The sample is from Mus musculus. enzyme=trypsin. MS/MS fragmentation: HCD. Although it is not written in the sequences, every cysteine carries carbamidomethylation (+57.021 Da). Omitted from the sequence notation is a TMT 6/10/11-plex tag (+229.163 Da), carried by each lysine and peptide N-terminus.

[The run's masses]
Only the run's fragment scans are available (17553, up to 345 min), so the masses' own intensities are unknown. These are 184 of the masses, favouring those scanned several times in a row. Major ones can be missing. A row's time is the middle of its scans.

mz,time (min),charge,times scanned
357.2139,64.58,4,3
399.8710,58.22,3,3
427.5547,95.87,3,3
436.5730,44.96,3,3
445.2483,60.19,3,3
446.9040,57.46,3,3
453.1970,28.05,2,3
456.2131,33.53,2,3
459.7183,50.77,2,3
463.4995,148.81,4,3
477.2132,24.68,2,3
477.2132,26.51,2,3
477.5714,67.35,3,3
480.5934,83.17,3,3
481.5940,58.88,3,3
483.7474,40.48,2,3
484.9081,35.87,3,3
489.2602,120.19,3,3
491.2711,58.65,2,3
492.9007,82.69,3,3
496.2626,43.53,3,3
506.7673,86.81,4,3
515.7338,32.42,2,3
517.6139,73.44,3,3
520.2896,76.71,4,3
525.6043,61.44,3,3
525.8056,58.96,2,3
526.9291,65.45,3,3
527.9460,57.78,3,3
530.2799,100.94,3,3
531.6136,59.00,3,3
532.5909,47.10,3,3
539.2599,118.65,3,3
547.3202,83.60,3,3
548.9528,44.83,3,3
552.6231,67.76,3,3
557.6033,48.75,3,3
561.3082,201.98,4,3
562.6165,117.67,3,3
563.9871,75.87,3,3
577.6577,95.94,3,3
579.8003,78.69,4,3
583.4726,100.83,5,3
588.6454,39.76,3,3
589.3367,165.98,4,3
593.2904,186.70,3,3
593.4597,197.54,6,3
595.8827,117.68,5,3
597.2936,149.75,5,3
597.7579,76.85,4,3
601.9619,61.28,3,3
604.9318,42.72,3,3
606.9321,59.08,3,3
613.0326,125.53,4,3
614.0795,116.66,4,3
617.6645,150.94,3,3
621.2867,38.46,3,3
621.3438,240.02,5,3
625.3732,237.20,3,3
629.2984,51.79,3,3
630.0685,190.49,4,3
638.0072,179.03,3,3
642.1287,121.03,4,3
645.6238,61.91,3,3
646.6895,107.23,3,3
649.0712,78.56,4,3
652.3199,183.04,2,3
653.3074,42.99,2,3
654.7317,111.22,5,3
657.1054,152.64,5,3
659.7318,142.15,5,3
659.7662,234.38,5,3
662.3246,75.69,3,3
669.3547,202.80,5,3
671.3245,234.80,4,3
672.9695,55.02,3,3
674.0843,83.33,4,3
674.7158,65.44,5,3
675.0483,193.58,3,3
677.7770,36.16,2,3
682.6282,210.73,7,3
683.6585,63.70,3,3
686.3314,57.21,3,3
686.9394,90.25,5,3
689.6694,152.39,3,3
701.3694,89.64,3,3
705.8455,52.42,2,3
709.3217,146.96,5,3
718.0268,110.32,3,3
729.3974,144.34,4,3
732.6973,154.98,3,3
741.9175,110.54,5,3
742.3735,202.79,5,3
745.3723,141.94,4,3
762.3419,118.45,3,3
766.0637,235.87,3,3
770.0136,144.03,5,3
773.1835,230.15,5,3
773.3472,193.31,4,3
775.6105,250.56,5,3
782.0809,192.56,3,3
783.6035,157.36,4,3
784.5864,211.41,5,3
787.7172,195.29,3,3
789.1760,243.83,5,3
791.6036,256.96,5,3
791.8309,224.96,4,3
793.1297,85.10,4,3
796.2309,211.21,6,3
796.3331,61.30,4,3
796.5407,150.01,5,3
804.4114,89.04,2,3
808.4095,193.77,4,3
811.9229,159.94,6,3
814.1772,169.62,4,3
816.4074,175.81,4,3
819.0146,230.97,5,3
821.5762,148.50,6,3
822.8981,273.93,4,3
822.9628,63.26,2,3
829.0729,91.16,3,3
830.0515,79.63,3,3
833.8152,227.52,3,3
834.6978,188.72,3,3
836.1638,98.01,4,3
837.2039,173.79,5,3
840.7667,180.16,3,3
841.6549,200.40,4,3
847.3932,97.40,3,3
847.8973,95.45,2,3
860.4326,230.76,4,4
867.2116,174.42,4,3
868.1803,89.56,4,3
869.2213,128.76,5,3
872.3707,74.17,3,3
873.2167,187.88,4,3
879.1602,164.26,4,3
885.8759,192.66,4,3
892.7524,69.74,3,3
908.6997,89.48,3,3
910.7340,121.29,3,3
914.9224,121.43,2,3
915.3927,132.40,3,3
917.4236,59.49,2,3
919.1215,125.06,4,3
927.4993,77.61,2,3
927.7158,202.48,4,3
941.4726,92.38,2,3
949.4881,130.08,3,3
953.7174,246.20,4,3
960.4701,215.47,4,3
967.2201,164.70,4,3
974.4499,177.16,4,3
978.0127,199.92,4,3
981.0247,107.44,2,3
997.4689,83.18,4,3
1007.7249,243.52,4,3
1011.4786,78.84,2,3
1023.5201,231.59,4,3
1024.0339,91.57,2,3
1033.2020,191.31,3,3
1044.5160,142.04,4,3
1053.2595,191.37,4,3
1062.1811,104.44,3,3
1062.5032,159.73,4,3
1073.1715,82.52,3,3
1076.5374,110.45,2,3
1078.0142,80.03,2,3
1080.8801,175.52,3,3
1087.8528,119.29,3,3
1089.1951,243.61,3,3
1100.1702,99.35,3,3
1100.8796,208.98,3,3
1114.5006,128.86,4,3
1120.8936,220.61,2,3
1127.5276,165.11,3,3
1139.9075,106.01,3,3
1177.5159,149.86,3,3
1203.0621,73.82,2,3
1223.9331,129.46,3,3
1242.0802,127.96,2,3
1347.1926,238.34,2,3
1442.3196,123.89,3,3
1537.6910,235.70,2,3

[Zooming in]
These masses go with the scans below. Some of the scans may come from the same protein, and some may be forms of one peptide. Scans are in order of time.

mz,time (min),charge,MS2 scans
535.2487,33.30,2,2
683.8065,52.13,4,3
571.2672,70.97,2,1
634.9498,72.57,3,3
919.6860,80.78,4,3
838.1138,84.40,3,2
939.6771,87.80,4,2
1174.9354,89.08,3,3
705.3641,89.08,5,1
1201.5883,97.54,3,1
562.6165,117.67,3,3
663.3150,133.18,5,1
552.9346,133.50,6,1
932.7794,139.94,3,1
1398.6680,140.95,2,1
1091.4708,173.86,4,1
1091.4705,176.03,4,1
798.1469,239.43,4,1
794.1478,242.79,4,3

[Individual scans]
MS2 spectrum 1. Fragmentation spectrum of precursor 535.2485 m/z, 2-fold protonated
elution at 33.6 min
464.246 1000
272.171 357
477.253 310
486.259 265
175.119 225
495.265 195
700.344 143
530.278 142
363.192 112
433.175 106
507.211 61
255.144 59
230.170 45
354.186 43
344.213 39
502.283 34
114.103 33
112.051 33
Best candidate: NGETS[Phospho]PR
Certainty: 95%
Annotated peaks: {"y2+": 272.171, "parent-H3PO4++": 486.259, "y1+": 175.119, "b5-H3PO4+": 700.344, "b3+": 530.278, "y2-NH3+": 255.144, "tag ion": 230.170, "b1+": 344.213, "a3+": 502.283}

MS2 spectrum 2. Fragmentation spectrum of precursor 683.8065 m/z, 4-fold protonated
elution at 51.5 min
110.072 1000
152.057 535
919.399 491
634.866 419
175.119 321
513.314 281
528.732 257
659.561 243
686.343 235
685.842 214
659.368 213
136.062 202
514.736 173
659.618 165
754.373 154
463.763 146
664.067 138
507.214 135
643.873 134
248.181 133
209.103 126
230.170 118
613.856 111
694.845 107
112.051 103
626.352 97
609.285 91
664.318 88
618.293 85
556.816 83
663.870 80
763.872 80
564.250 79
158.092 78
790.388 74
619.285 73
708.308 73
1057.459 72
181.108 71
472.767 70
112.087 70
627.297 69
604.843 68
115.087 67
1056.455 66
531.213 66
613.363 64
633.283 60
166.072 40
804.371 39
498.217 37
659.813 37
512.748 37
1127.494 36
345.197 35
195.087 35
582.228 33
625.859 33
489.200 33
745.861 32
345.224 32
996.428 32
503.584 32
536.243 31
Best candidate: DSEGWDHAHGGGTGDTSRS[Phospho]PAGLR
Certainty: 65%
Other candidates: DSEGWDHAHGGGTGDTS[Phospho]RSPAGLR (prob. 15%); DSEGWDHAHGGGTGDT[Phospho]SRSPAGLR (prob. 10%)
The fragments leave the site open.
Annotated peaks (top candidate): {"Imm-H": 110.072, "b6+": 919.399, "y1+": 175.119, "y5+": 513.314, "b7++": 528.732, "y15-H3PO4++ iso1": 686.343, "y15-H3PO4++": 685.842, "y16-H3PO4++": 754.373, "y9-H3PO4++": 463.763, "tag ion": 230.170, "b4+": 618.293, "b8++": 564.250, "y1-NH3+": 158.092, "b7+ iso1": 1057.459, "Imm-R-NH3": 112.087, "b7+": 1056.455, "b5+": 804.371, "y9++": 512.748, "b8+": 1127.494, "b1+": 345.197, "y3+": 345.224}

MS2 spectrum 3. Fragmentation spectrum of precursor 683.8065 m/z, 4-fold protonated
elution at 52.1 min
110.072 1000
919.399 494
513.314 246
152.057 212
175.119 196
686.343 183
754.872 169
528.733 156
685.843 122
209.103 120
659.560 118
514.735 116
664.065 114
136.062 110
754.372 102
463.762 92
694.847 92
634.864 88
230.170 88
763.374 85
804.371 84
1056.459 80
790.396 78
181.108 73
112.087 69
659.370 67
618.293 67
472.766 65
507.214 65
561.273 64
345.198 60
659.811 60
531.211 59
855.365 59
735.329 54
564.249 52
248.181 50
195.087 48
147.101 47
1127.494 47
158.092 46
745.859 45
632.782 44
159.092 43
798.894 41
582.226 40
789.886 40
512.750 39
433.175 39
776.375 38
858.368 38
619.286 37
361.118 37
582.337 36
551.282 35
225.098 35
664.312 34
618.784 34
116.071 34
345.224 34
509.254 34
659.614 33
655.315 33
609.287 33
Best candidate: DSEGWDHAHGGGTGDTSRS[Phospho]PAGLR
Certainty: 85%
Other candidates: DSEGWDHAHGGGTGDTS[Phospho]RSPAGLR (prob. 5%)
The fragments leave the site open.
Annotated peaks (top candidate): {"Imm-H": 110.072, "b6+": 919.399, "y5+": 513.314, "y1+": 175.119, "y15-H3PO4++ iso1": 686.343, "y16-H3PO4++ iso1": 754.872, "b7++": 528.733, "y15-H3PO4++": 685.843, "int(HA)": 209.103, "y16-H3PO4++": 754.372, "y9-H3PO4++": 463.762, "tag ion": 230.170, "b5+": 804.371, "b7+": 1056.459, "int(HA-CO)": 181.108, "Imm-R-NH3": 112.087, "b4+": 618.293, "b3+": 561.273, "b1+": 345.198, "b8++": 564.249, "int(HG)": 195.087, "b8+": 1127.494, "y1-NH3+": 158.092, "b9++": 632.782, "Imm-W": 159.092, "y17-H3PO4++": 789.886, "y9++": 512.750, "a5+": 776.375, "y6-H3PO4+": 582.337, "y3+": 345.224}

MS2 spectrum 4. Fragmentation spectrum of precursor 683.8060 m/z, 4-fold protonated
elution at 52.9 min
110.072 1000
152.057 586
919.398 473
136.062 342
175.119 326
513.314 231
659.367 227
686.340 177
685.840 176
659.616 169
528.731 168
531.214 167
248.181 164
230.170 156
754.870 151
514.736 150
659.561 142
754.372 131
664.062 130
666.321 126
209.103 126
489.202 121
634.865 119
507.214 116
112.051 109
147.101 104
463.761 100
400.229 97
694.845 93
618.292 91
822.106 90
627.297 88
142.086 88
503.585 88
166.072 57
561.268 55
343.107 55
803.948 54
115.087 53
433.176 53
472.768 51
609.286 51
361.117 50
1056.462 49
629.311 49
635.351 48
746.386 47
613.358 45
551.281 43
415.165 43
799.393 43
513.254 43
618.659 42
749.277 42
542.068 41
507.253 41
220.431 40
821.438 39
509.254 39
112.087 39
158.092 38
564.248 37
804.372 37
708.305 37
The same precursor as scan 3. The peaks in common include that scan's b4+, b5+, b6+, b7+, b7++, b8++, y1+ and y5+.
Best candidate: DSEGWDHAHGGGTGDTSRS[Phospho]PAGLR
Certainty: 60%
Other candidates: DSEGWDHAHGGGTGDTS[Phospho]RSPAGLR (prob. 15%); DSEGWDHAHGGGTGDT[Phospho]SRSPAGLR (prob. 10%); another sequence or form (prob. 15%)
The fragments leave the site open.
Annotated peaks (top candidate): {"Imm-H": 110.072, "b6+": 919.398, "y1+": 175.119, "y5+": 513.314, "y15-H3PO4++ iso1": 686.340, "y15-H3PO4++": 685.840, "b7++": 528.731, "tag ion": 230.170, "y16-H3PO4++ iso1": 754.870, "y16-H3PO4++": 754.372, "y9-H3PO4++": 463.761, "b4+": 618.292, "b3+": 561.268, "b7+": 1056.462, "Imm-R-NH3": 112.087, "y1-NH3+": 158.092, "b8++": 564.248, "b5+": 804.372}

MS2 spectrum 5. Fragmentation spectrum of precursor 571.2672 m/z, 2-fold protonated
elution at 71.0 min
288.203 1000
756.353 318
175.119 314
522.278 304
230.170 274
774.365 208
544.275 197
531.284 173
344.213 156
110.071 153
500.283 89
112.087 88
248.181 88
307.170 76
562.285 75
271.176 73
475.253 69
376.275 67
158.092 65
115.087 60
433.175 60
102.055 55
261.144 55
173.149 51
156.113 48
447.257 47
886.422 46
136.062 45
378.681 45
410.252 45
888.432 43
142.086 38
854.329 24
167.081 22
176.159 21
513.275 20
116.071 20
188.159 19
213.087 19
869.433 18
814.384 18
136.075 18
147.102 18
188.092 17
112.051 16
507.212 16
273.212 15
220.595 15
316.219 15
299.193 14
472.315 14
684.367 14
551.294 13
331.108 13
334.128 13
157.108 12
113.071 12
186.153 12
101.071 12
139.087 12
Best candidate: NMS[Phospho]PDLR
Certainty: 99%
Annotated peaks: {"y2+": 288.203, "b5-H3PO4+": 756.353, "y1+": 175.119, "parent-H3PO4++": 522.278, "tag ion": 230.170, "b3-H3PO4+": 544.275, "b1+": 344.213, "y4+": 500.283, "Imm-R-NH3": 112.087, "y2-NH3+": 271.176, "b2+": 475.253, "y1-NH3+": 158.092, "a2+": 447.257, "b5+": 854.329, "int(PD)": 213.087, "b6-H3PO4+": 869.433, "a1+": 316.219, "y1-H2O+": 157.108}

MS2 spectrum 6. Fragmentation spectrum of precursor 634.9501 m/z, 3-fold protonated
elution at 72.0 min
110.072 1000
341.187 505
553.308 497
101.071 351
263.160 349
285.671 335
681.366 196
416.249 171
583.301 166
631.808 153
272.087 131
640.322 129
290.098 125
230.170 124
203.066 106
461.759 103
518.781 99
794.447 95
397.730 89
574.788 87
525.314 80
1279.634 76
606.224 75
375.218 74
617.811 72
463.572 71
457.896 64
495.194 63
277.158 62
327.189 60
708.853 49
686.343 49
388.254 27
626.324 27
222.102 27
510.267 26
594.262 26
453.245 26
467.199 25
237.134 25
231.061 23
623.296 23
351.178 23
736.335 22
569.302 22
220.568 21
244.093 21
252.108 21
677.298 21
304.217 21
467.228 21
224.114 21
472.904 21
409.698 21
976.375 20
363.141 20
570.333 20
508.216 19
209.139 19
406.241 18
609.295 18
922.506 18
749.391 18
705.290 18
Best candidate: WHQLQNENHVSS[Phospho]D
Certainty: 60%
Other candidates: WHQLQNENHVS[Phospho]SD (prob. 35%)
The fragments leave the site open.
Annotated peaks (top candidate): {"Imm-H": 110.072, "b3++": 341.187, "b2+": 553.308, "Imm-Q": 101.071, "b3+": 681.366, "b1+": 416.249, "b7++": 583.301, "b8-NH3++": 631.808, "b8++": 640.322, "y3-H3PO4+": 290.098, "tag ion": 230.170, "y2-H3PO4+": 203.066, "b5++": 461.759, "b6++": 518.781, "b4+": 794.447, "b4++": 397.730, "b7-NH3++": 574.788, "a2+": 525.314, "b8+": 1279.634, "int(NENH)": 495.194, "b2++": 277.158, "b9++": 708.853, "a1+": 388.254, "b6-NH3++": 510.267, "b5-NH3++": 453.245, "int(HV)": 237.134, "int(NHV)": 351.178, "int(NE)": 244.093, "int(NH)": 252.108, "int(NH-CO)": 224.114, "int(HV-CO)": 209.139, "b5+": 922.506}

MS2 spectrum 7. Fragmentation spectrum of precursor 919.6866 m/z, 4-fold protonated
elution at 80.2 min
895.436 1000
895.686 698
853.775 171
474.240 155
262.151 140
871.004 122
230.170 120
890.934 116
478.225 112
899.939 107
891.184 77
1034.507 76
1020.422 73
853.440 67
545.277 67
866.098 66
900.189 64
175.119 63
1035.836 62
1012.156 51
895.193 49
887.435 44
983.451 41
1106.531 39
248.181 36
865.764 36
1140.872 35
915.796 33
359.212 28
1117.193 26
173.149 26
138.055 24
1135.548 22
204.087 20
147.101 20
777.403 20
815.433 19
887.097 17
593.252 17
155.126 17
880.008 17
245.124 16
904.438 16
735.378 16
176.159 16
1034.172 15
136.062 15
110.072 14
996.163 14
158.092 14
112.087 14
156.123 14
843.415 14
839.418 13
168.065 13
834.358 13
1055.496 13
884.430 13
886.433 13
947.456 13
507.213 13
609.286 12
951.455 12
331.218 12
Best candidate: EDAPPEDKESESEAKLDGETAS[Phospho]DSESR
Certainty: 55%
Other candidates: EDAPPEDKESESEAKLDGET[Phospho]ASDSESR (prob. 45%)
The fragments leave the site open.
Annotated peaks (top candidate): {"b17+++ iso1": 853.775, "b2+": 474.240, "y2+": 262.151, "tag ion": 230.170, "y4+": 478.225, "y10-H3PO4+": 1020.422, "b17+++": 853.440, "b3+": 545.277, "y1+": 175.119, "parent-H3PO4++++": 895.193, "b7+": 983.451, "b1+": 359.212, "b15+++": 777.403, "y5+": 593.252, "y2-NH3+": 245.124, "b9++": 735.378, "y1-NH3+": 158.092, "Imm-R-NH3": 112.087, "b11++": 843.415, "y8-H3PO4+": 834.358, "b13++": 951.455, "a1+": 331.218}

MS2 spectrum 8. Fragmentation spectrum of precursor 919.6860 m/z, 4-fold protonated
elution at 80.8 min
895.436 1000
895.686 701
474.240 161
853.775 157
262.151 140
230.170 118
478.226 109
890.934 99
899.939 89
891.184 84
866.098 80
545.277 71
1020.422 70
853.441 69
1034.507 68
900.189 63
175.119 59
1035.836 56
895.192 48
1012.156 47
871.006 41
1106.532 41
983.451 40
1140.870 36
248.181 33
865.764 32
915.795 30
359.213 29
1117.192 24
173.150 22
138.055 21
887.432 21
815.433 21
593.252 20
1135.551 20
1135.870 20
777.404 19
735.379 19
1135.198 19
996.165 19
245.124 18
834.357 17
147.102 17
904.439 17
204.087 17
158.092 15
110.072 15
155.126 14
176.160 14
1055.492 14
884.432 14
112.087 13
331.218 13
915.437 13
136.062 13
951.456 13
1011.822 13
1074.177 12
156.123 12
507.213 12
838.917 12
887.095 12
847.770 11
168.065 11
Best candidate: EDAPPEDKESESEAKLDGETAS[Phospho]DSESR
Certainty: 55%
Other candidates: EDAPPEDKESESEAKLDGET[Phospho]ASDSESR (prob. 45%)
The fragments leave the site open.
Annotated peaks (top candidate): {"b2+": 474.240, "b17+++ iso1": 853.775, "y2+": 262.151, "tag ion": 230.170, "y4+": 478.226, "b3+": 545.277, "y10-H3PO4+": 1020.422, "b17+++": 853.441, "y1+": 175.119, "parent-H3PO4++++": 895.192, "b7+": 983.451, "b1+": 359.213, "y5+": 593.252, "b15+++": 777.404, "b9++": 735.379, "y2-NH3+": 245.124, "y8-H3PO4+": 834.357, "y1-NH3+": 158.092, "Imm-R-NH3": 112.087, "a1+": 331.218, "b13++": 951.456, "y14-H3PO4++": 838.917}

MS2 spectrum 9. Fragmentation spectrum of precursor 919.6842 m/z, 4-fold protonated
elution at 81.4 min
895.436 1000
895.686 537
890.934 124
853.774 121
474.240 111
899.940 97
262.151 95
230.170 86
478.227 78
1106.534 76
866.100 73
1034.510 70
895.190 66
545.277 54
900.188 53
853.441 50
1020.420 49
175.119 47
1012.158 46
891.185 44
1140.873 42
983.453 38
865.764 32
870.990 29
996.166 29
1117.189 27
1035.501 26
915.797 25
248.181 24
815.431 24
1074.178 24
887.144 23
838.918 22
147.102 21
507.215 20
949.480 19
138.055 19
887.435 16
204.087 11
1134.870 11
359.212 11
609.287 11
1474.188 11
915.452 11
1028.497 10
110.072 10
Best candidate: EDAPPEDKESESEAKLDGETAS[Phospho]DSESR
Certainty: 45%
Other candidates: EDAPPEDKESESEAKLDGET[Phospho]ASDSESR (prob. 40%)
The fragments leave the site open.
Annotated peaks (top candidate): {"b17+++ iso1": 853.774, "b2+": 474.240, "y2+": 262.151, "tag ion": 230.170, "y4+": 478.227, "parent-H3PO4++++": 895.190, "b3+": 545.277, "b17+++": 853.441, "y10-H3PO4+": 1020.420, "y1+": 175.119, "b7+": 983.453, "y14-H3PO4++": 838.918, "b1+": 359.212, "b22+++": 1028.497}

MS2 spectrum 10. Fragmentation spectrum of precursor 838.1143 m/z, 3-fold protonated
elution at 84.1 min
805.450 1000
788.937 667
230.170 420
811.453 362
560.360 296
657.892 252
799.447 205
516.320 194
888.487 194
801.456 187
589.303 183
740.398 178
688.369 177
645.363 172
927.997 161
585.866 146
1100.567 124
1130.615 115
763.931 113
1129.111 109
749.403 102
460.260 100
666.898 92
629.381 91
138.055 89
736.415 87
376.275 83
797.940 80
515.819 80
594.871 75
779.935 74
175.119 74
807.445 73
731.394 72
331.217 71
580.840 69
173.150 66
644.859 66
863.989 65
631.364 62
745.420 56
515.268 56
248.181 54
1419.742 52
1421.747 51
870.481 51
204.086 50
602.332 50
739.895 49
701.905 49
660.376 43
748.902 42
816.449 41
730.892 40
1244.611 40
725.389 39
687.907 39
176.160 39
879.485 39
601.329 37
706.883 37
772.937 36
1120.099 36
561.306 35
Best candidate: TEEVLSPDGSPSKS[Phospho]PSK
Certainty: 85%
Other candidates: TEEVLSPDGS[Phospho]PSKSPSK (prob. 5%); TEEVLSPDGSPS[Phospho]KSPSK (prob. 5%)
The fragments leave the site open.
Annotated peaks (top candidate): {"parent-H3PO4+++": 805.450, "tag ion": 230.170, "y3+": 560.360, "y9-H3PO4++": 657.892, "b6+": 888.487, "b5+": 801.456, "b3+": 589.303, "b4+": 688.369, "b14-H3PO4++": 927.997, "y7-H3PO4++": 585.866, "b8+": 1100.567, "y11-H3PO4++": 763.931, "b2+": 460.260, "y4-H3PO4+": 629.381, "y1+": 376.275, "y12-H3PO4++": 807.445, "b1+": 331.217, "y13-H3PO4++": 863.989, "b6-H2O+": 870.481, "a4+": 660.376, "b10+": 1244.611, "y9++": 706.883, "a3+": 561.306}

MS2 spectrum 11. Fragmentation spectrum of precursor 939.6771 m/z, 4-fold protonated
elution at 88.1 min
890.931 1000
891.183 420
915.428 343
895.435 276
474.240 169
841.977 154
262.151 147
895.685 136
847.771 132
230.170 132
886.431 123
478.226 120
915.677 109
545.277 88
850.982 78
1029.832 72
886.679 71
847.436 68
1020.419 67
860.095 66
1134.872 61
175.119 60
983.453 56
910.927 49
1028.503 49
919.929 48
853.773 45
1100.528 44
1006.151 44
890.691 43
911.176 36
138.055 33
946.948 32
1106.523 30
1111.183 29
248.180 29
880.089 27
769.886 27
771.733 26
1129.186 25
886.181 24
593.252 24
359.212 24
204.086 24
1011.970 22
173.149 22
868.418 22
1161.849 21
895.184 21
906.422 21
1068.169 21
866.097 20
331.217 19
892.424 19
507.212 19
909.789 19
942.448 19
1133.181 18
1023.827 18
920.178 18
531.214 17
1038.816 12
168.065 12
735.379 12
Best candidate: EDAPPEDKES[Phospho]ESEAKLDGETAS[Phospho]DSESR
Certainty: 50%
Other candidates: EDAPPEDKES[Phospho]ESEAKLDGET[Phospho]ASDSESR (prob. 35%); EDAPPEDKESES[Phospho]EAKLDGETAS[Phospho]DSESR (prob. 5%); EDAPPEDKESES[Phospho]EAKLDGET[Phospho]ASDSESR (prob. 5%)
The fragments leave the site open.
Annotated peaks (top candidate): {"b2+": 474.240, "y2+": 262.151, "tag ion": 230.170, "y4+": 478.226, "b3+": 545.277, "y10-H3PO4+": 1020.419, "y1+": 175.119, "b7+": 983.453, "y16-H3PO4++": 946.948, "b17+++": 880.089, "b10-H3PO4++": 769.886, "y5+": 593.252, "b1+": 359.212, "b6+": 868.418, "a1+": 331.217, "b13-H3PO4++": 942.448, "b9++": 735.379}

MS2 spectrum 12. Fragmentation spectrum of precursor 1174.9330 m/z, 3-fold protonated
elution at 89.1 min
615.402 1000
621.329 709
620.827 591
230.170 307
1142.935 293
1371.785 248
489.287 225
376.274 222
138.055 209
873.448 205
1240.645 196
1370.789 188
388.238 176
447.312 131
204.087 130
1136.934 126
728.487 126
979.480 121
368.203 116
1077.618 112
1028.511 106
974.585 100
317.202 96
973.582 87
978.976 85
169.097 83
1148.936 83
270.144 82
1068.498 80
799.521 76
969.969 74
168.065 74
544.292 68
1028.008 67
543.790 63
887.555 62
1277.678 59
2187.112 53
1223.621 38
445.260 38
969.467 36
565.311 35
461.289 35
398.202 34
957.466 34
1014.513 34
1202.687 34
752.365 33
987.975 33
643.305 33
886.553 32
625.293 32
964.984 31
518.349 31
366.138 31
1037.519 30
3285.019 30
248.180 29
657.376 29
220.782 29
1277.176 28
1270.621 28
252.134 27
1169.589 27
Best candidate: SATPATDGRAT[Phospho]PATEESTVPATQSSALPAAK
Certainty: 98%
Annotated peaks: {"y4+": 615.402, "b11-H3PO4++ iso1": 621.329, "b11-H3PO4++": 620.827, "tag ion": 230.170, "y12+ iso1": 1371.785, "b3+": 489.287, "y1+": 376.274, "b7+": 873.448, "b11-H3PO4+": 1240.645, "y12+": 1370.789, "b2+": 388.238, "y2+": 447.312, "y5+": 728.487, "b19-H3PO4++ iso1": 1028.511, "y8+ iso1": 974.585, "b1+": 317.202, "y8+": 973.582, "int(PA)": 169.097, "int(ATP)": 270.144, "y6+": 799.521, "b9++ iso1": 544.292, "b19-H3PO4++": 1028.008, "b9++": 543.790, "a3+": 461.289, "int(PATQ)": 398.202, "y10+": 1202.687, "y7+": 886.553, "y3+": 518.349, "b5+": 657.376, "int(ATP-H2O)": 252.134}

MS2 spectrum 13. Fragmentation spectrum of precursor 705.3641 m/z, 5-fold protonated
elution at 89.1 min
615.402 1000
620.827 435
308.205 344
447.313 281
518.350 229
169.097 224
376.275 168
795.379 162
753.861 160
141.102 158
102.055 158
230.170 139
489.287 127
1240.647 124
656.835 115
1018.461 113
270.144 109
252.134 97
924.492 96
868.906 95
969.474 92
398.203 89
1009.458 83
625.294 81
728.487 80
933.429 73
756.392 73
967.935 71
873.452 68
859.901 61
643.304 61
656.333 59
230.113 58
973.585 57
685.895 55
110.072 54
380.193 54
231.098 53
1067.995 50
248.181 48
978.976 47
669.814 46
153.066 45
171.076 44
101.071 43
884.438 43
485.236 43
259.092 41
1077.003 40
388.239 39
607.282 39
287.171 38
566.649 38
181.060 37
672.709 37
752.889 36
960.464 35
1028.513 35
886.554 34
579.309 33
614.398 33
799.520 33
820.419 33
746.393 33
Same neutral mass as scan 12, in a different charge state and at about the same time. The peaks in common include scan 12's y1+, y2+, y3+, y4+, y5+, y6+, y7+ and y8+.
Best candidate: SATPATDGRAT[Phospho]PATEESTVPATQSSALPAAK
Certainty: 98%
Annotated peaks: {"y4+": 615.402, "b11-H3PO4++": 620.827, "y4++": 308.205, "y2+": 447.313, "y3+": 518.350, "int(PA)": 169.097, "y1+": 376.275, "b14-H2O++": 795.379, "b13++": 753.861, "int(PA-CO)": 141.102, "Imm-E": 102.055, "tag ion": 230.170, "b3+": 489.287, "b11-H3PO4+": 1240.647, "b18-H2O++": 1018.461, "int(ATP)": 270.144, "int(ATP-H2O)": 252.134, "b15++": 868.906, "int(PATQ)": 398.203, "y5+": 728.487, "b16++": 933.429, "b17-H2O++": 967.935, "b7+": 873.452, "b15-H2O++": 859.901, "int(TQ)": 230.113, "y8+": 973.585, "y12++": 685.895, "int(TE)": 231.098, "b19-H2O++": 1067.995, "b11++": 669.814, "Imm-Q": 101.071, "b16-H3PO4++": 884.438, "int(PATQS)": 485.236, "int(EE)": 259.092, "b19++": 1077.003, "b2+": 388.239, "y7+": 886.554, "b10++": 579.309, "y6+": 799.520}

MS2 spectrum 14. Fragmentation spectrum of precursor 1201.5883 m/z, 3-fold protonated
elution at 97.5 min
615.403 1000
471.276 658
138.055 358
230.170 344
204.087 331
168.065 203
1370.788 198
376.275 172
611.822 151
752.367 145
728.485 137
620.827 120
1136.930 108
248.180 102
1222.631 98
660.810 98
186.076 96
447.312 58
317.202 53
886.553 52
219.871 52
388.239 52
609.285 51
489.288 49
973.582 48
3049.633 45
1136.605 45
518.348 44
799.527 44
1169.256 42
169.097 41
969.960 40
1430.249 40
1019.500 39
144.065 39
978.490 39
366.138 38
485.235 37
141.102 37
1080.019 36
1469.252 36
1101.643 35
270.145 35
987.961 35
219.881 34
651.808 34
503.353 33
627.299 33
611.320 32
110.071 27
Best candidate: SATPATDGRAT[Phospho]PATEES[Phospho]TVPATQSSALPAAK
Certainty: 15%
Other candidates: SATPAT[Phospho]DGRAT[Phospho]PATEESTVPATQSSALPAAK (prob. 15%); SATPATDGRAT[Phospho]PATEEST[Phospho]VPATQSSALPAAK (prob. 10%); SATPAT[Phospho]DGRATPATEES[Phospho]TVPATQSSALPAAK (prob. 10%); another sequence or form (prob. 50%)
The fragments leave the site open.
Annotated peaks (top candidate): {"y4+": 615.403, "b3-H2O+": 471.276, "tag ion": 230.170, "y12+": 1370.788, "y1+": 376.275, "y5+": 728.485, "b11-H3PO4++": 620.827, "b11-H2O++": 660.810, "y2+": 447.312, "b1+": 317.202, "y7+": 886.553, "b2+": 388.239, "b3+": 489.288, "y8+": 973.582, "y3+": 518.348, "y6+": 799.527, "int(PA)": 169.097, "int(PATQS)": 485.235, "int(PA-CO)": 141.102, "y9+": 1101.643, "int(ATP)": 270.145}

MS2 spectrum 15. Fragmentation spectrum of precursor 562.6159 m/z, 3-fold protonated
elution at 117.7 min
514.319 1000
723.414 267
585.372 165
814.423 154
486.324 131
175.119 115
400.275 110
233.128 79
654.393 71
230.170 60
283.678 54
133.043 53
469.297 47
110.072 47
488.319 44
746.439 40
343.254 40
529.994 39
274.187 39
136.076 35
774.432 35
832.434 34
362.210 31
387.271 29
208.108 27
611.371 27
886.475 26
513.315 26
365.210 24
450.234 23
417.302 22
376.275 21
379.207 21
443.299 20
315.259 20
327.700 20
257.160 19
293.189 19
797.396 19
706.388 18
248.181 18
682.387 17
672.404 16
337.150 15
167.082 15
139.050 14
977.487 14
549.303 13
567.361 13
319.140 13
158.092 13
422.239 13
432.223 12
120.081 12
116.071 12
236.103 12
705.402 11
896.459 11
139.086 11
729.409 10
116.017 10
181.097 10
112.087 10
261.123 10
Best candidate: LGNPYCS[Phospho]PTLVR
Certainty: 99%
Annotated peaks: {"b3+": 514.319, "y5+": 585.372, "y7-H3PO4+": 814.423, "a3+": 486.324, "y1+": 175.119, "b2+": 400.275, "int(PY-CO)": 233.128, "y6-H3PO4+": 654.393, "tag ion": 230.170, "Imm-C(cam)": 133.043, "y4+": 488.319, "a5+": 746.439, "b1+": 343.254, "y2+": 274.187, "Imm-Y": 136.076, "b5+": 774.432, "y3+": 387.271, "b4+": 611.371, "a1+": 315.259, "y6-H3PO4++": 327.700, "y2-NH3+": 257.160, "y5++": 293.189, "y8-H3PO4+": 977.487, "y5-H2O+": 567.361, "y1-NH3+": 158.092, "Imm-R-NH3": 112.087, "int(PY)": 261.123}

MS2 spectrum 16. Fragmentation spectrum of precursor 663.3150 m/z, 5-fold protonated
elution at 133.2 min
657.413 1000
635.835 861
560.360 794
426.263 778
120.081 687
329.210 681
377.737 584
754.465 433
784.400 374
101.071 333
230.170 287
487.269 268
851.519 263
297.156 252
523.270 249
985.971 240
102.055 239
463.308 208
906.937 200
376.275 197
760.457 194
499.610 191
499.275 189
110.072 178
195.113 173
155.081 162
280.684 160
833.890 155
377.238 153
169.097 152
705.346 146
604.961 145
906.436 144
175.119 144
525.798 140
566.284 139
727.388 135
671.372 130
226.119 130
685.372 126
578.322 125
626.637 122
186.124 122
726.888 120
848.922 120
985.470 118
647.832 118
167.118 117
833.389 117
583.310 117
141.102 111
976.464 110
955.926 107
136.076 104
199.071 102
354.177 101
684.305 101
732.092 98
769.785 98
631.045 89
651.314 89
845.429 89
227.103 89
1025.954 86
Best candidate: FPVREDLS[Phospho]DVT[Phospho]DEDTGPAQPPPPSK
Certainty: 85%
Other candidates: FPVREDLS[Phospho]DVTDEDT[Phospho]GPAQPPPPSK (prob. 10%)
The fragments leave the site open.
Annotated peaks (top candidate): {"y4+": 657.413, "b9-H3PO4++": 635.835, "y3+": 560.360, "y6++": 426.263, "Imm-F": 120.081, "y4++": 329.210, "y5++": 377.737, "y5+": 754.465, "Imm-Q": 101.071, "tag ion": 230.170, "b6++": 487.269, "y6+": 851.519, "int(PAQ)": 297.156, "Imm-E": 102.055, "y2+": 463.308, "y1+": 376.275, "int(PP)": 195.113, "int(GP)": 155.081, "y3++": 280.684, "b12-H3PO4++ iso1": 833.890, "b1+": 377.238, "int(PA)": 169.097, "int(QP)": 226.119, "b10-H3PO4++": 685.372, "b8-H3PO4++": 578.322, "int(PP-CO)": 167.118, "b12-H3PO4++": 833.389, "int(PA-CO)": 141.102, "int(GPAQ)": 354.177}

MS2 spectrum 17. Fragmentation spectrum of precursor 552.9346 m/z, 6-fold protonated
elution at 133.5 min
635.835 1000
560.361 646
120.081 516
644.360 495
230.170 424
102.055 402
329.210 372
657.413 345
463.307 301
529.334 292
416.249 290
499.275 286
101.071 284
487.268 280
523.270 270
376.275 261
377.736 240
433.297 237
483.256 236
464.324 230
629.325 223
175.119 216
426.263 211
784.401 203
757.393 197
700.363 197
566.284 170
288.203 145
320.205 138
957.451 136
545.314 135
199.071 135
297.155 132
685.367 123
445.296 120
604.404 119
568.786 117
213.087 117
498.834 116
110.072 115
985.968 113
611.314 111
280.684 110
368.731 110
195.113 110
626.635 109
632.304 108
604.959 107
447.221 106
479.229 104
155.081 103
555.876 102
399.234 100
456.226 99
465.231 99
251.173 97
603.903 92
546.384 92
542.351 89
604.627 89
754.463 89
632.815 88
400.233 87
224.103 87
Same neutral mass as scan 16, in a different charge state and at about the same time. A modification may sit on another residue here, which would move the fragments between the two sites. Shared peaks include scan 16's y2+, y3+, y3++, y4+, y4++, y5+, y5++ and y6++.
Best candidate: FPVREDLS[Phospho]DVTDEDT[Phospho]GPAQPPPPSK
Certainty: 50%
Other candidates: FPVREDLS[Phospho]DVT[Phospho]DEDTGPAQPPPPSK (prob. 40%)
The fragments leave the site open.
Annotated peaks (top candidate): {"b9-H3PO4++": 635.835, "y3+": 560.361, "Imm-F": 120.081, "y11-H3PO4++": 644.360, "tag ion": 230.170, "Imm-E": 102.055, "y4++": 329.210, "y4+": 657.413, "y2+": 463.307, "Imm-Q": 101.071, "b6++": 487.268, "y1+": 376.275, "y5++": 377.736, "y6++": 426.263, "y4-H2O++": 320.205, "int(PAQ)": 297.155, "b10-H3PO4++": 685.367, "y2-H2O+": 445.296, "y3++": 280.684, "y5-H2O++": 368.731, "int(PP)": 195.113, "int(GP)": 155.081, "y3-H2O+": 542.351, "y5+": 754.463}

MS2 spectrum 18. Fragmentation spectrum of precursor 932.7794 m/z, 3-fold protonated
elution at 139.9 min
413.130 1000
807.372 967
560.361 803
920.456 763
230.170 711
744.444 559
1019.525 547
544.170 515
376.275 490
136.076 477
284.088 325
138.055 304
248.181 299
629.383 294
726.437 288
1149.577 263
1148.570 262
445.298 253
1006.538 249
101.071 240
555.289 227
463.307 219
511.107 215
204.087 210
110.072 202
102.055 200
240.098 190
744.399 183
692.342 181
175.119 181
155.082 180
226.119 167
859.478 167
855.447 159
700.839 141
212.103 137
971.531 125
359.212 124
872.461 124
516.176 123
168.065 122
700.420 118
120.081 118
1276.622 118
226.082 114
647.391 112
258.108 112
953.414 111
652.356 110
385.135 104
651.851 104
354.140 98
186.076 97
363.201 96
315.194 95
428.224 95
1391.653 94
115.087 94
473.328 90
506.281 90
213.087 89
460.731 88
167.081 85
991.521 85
Best candidate: EFGEDLVEQNSSYVQDS[Phospho]PSK
Certainty: 99%
Annotated peaks: {"b5+": 807.372, "y3+": 560.361, "b6+": 920.456, "tag ion": 230.170, "b7+": 1019.525, "y1+": 376.275, "Imm-Y": 136.076, "y4-H3PO4+": 629.383, "b8+ iso1": 1149.577, "b8+": 1148.570, "y2-H2O+": 445.298, "Imm-Q": 101.071, "y2+": 463.307, "Imm-E": 102.055, "int(EQ-H2O)": 240.098, "b4+": 692.342, "y7-H3PO4+": 971.531, "b1+": 359.212, "y6-H3PO4+": 872.461, "Imm-F": 120.081, "b9+": 1276.622, "int(EQ)": 258.108, "y6-NH3+": 953.414, "y4-H3PO4++": 315.194, "b2+": 506.281}

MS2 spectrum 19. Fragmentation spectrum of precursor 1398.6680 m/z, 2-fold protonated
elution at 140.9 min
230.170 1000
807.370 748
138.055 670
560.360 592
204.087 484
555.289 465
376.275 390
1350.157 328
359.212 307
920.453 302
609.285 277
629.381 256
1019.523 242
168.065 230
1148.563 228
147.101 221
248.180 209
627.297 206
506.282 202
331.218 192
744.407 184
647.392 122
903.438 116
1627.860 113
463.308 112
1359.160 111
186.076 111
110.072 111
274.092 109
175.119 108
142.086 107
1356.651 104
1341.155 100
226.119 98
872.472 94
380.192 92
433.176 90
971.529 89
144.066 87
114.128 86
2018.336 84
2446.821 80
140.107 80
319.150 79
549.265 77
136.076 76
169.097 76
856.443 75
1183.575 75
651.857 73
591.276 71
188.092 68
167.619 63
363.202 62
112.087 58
Same neutral mass as scan 18, at another charge. Shared peaks include that scan's b2+, b5+, b6+, b7+, b8+, y1+, y2+ and y3+.
Best candidate: EFGEDLVEQNSSYVQDS[Phospho]PSK
Certainty: 98%
Annotated peaks: {"tag ion": 230.170, "b5+": 807.370, "y3+": 560.360, "y1+": 376.275, "b1+": 359.212, "b6+": 920.453, "y4-H3PO4+": 629.381, "b7+": 1019.523, "b8+": 1148.563, "b2+": 506.282, "a1+": 331.218, "y5-H3PO4+": 744.407, "y2+": 463.308, "y6-H3PO4+": 872.472, "y7-H3PO4+": 971.529, "Imm-Y": 136.076}

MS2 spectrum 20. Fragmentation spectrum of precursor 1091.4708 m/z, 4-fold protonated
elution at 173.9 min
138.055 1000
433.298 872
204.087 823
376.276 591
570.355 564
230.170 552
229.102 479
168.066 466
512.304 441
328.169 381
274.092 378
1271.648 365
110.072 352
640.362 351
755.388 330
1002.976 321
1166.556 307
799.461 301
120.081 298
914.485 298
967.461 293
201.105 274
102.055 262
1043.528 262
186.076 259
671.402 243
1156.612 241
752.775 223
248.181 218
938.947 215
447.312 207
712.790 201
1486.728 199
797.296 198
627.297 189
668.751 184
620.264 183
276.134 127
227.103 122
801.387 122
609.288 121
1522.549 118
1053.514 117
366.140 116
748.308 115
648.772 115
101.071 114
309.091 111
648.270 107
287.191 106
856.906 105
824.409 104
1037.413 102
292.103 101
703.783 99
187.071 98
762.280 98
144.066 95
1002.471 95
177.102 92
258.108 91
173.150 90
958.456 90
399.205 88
Best candidate: GPQQDS[Phospho]DS[Phospho]DDGEALGGNPMVAGFQDDVDIEDQTHGK
Certainty: 90%
Annotated peaks: {"y2+": 433.298, "y1+": 376.276, "y3+": 570.355, "tag ion": 230.170, "b3+": 512.304, "int(PMV)": 328.169, "y9+": 1271.648, "Imm-H": 110.072, "b4+": 640.362, "b5+": 755.388, "y5+": 799.461, "Imm-F": 120.081, "y6+": 914.485, "Imm-E": 102.055, "y7+": 1043.528, "y4+": 671.402, "y8+": 1156.612, "int(AGF)": 276.134, "b12-H3PO4+": 1522.549, "Imm-Q": 101.071, "b1+": 287.191, "b6-H3PO4+": 824.409, "b7+": 1037.413, "y16++": 1002.471, "int(GEA)": 258.108, "y15-NH3++": 958.456, "int(PMVA)": 399.205}

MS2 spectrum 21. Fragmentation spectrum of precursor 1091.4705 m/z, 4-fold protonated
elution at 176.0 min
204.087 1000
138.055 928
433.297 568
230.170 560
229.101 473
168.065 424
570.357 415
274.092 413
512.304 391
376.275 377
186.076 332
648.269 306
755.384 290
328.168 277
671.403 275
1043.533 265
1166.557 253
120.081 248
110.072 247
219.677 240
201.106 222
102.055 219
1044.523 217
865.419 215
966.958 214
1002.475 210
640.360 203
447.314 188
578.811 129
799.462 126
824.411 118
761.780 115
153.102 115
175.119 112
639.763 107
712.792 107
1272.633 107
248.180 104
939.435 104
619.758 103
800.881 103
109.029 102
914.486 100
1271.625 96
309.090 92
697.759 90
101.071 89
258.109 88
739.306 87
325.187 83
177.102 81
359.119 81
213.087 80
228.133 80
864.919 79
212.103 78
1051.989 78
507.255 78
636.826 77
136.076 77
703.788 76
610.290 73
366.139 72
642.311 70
The same precursor as scan 20, but 2 min later. The peaks in common include scan 20's y1+, y2+, y3+, y4+, y5+, y6+, y7+ and y16++.
Best candidate: GPQQDS[Phospho]DS[Phospho]DDGEALGGNPMVAGFQDDVDIEDQTHGK
Certainty: 99%
Annotated peaks: {"y2+": 433.297, "tag ion": 230.170, "y3+": 570.357, "b3+": 512.304, "y1+": 376.275, "b5+": 755.384, "int(PMV)": 328.168, "y4+": 671.403, "y7+": 1043.533, "Imm-F": 120.081, "Imm-H": 110.072, "Imm-E": 102.055, "y15++": 966.958, "y16++": 1002.475, "b4+": 640.360, "y8++": 578.811, "y5+": 799.462, "b6-H3PO4+": 824.411, "b7-H3PO4+": 939.435, "y12++": 800.881, "y6+": 914.486, "Imm-Q": 101.071, "int(GEA)": 258.109, "int(QDD)": 359.119, "int(LGG)": 228.133, "y13++": 864.919}

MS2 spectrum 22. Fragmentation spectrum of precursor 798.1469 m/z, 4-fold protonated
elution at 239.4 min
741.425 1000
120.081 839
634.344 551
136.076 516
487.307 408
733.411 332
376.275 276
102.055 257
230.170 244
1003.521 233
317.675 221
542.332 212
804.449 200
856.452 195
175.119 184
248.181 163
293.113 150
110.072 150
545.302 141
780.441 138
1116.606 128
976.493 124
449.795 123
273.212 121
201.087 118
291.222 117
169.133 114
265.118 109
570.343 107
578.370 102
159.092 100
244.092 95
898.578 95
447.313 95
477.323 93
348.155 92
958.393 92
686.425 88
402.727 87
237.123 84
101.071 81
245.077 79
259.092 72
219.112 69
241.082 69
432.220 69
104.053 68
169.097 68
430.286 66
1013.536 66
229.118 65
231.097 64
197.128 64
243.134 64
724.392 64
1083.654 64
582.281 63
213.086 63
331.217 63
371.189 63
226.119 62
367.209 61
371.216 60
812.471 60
Best candidate: TVGM[Oxidation]VAGDEETYEVFAELFDPVIQER
Certainty: 99%
Annotated peaks: {"y6+": 741.425, "Imm-F": 120.081, "b4+": 634.344, "Imm-Y": 136.076, "b3+": 487.307, "b5+": 733.411, "Imm-E": 102.055, "tag ion": 230.170, "y8+": 1003.521, "b6+": 804.449, "y7+": 856.452, "y1+": 175.119, "int(YE)": 293.113, "y4+": 545.302, "y9+": 1116.606, "b8+": 976.493, "int(AE)": 201.087, "int(PV-CO)": 169.133, "int(TY)": 265.118, "b4-CH4SO+": 570.343, "int(AGD)": 244.092, "int(FAE)": 348.155, "int(TY-CO)": 237.123, "Imm-Q": 101.071, "int(DE)": 245.077, "int(EE)": 259.092, "int(FA)": 219.112, "int(EE-H2O)": 241.082, "y3+": 432.220, "Imm-M": 104.053, "b2+": 430.286, "int(EV)": 229.118, "int(ET)": 231.097, "int(PV)": 197.128, "int(EL)": 243.134, "y6-NH3+": 724.392, "int(DP)": 213.086, "b1+": 331.217, "y6++": 371.216}

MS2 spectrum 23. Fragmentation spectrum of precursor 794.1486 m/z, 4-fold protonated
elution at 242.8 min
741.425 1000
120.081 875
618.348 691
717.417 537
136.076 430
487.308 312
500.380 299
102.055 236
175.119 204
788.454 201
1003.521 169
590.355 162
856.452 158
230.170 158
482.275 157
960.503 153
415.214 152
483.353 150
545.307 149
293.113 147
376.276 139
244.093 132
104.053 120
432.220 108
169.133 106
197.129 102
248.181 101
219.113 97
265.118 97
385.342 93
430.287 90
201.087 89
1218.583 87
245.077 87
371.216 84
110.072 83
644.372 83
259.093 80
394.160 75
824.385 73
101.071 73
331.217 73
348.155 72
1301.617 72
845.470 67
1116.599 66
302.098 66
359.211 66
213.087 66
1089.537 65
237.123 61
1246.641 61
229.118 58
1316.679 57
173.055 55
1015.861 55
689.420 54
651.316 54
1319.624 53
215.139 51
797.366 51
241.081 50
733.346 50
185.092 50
Against scan 22, the neutral mass is about 15.99 Da lighter. The peaks in common include that scan's y1+, y3+, y4+, y6+, y6++, y7+, y8+ and y9+. Shifted by that mass: scan 22's b4+ to 618.348, b5+ to 717.417, b6+ to 788.454, b8+ to 960.503.
Best candidate: TVGMVAGDEETYEVFAELFDPVIQER
Certainty: 99%
Annotated peaks: {"y6+": 741.425, "Imm-F": 120.081, "b4+": 618.348, "b5+": 717.417, "Imm-Y": 136.076, "b3+": 487.308, "Imm-E": 102.055, "y1+": 175.119, "b6+": 788.454, "y8+": 1003.521, "a4+": 590.355, "y7+": 856.452, "tag ion": 230.170, "b8+": 960.503, "y4+": 545.307, "int(YE)": 293.113, "int(AGD)": 244.093, "Imm-M": 104.053, "y3+": 432.220, "int(PV-CO)": 169.133, "int(PV)": 197.129, "int(FA)": 219.113, "int(TY)": 265.118, "b2+": 430.287, "int(AE)": 201.087, "b10+": 1218.583, "int(DE)": 245.077, "y6++": 371.216, "y5+": 644.372, "int(EE)": 259.093, "int(ETY)": 394.160, "Imm-Q": 101.071, "b1+": 331.217, "int(FAE)": 348.155, "b11-H2O+": 1301.617, "b7+": 845.470, "y9+": 1116.599, "int(GDE)": 302.098, "int(DP)": 213.087, "b9+": 1089.537, "int(TY-CO)": 237.123, "int(EV)": 229.118, "y11+": 1316.679, "int(GD)": 173.055, "a5+": 689.420, "b11+": 1319.624, "int(EE-H2O)": 241.081, "int(DP-CO)": 185.092}

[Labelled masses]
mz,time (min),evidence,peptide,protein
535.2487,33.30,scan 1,NGETS[Phospho]PR,Add3
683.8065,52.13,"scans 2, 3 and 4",DSEGWDHAHGGGTGDTSRS[Phospho]PAGLR (site uncertain),Rph3a
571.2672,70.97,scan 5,NMS[Phospho]PDLR,Add3
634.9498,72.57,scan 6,WHQLQNENHVSS[Phospho]D (site uncertain),Rph3a
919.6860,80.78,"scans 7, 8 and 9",EDAPPEDKESESEAKLDGETAS[Phospho]DSESR (site uncertain),Cds2
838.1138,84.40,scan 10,TEEVLSPDGSPSKS[Phospho]PSK (site uncertain),Add3
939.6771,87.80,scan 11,EDAPPEDKES[Phospho]ESEAKLDGETAS[Phospho]DSESR (site uncertain),Cds2
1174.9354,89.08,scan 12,SATPATDGRAT[Phospho]PATEESTVPATQSSALPAAK,Camkv
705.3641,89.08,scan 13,SATPATDGRAT[Phospho]PATEESTVPATQSSALPAAK,Camkv
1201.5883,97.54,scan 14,SATPATDGRAT[Phospho]PATEES[Phospho]TVPATQSSALPAAK (only a guess),"Camkv, if the peptide is right"
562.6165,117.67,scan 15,LGNPYCS[Phospho]PTLVR,Sh2d5
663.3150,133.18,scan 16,FPVREDLS[Phospho]DVT[Phospho]DEDTGPAQPPPPSK (site uncertain),Rabl6
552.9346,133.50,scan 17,FPVREDLS[Phospho]DVTDEDT[Phospho]GPAQPPPPSK (site uncertain),Rabl6
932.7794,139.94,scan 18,EFGEDLVEQNSSYVQDS[Phospho]PSK,Rnmt
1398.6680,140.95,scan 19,EFGEDLVEQNSSYVQDS[Phospho]PSK,Rnmt
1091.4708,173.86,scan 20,GPQQDS[Phospho]DS[Phospho]DDGEALGGNPMVAGFQDDVDIEDQTHGK,Rabl6
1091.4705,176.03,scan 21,GPQQDS[Phospho]DS[Phospho]DDGEALGGNPMVAGFQDDVDIEDQTHGK,Rabl6
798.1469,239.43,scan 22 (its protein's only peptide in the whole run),TVGM[Oxidation]VAGDEETYEVFAELFDPVIQER,Ckmt1 (rests on one peptide)
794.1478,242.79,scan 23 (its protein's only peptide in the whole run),TVGMVAGDEETYEVFAELFDPVIQER,Ckmt1 (rests on one peptide)

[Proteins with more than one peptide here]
- Scans 1, 5 and 10: 3 peptides of Gamma-adducin (Add3, Q9QYB5). These scans cover residues 40-46, 457-463 and 668-684 of its 706 residues.
- Scans 2, 3, 4 and 6: 2 peptides of Rabphilin-3A (Rph3a, P47708). These scans cover residues 244-267 and 669-681 of its 681 residues.
- Scans 16, 17, 20 and 21: 2 peptides of Rab-like protein 6 (Rabl6, Q5U3K5). These scans cover residues 431-466 and 587-611 of its 725 residues.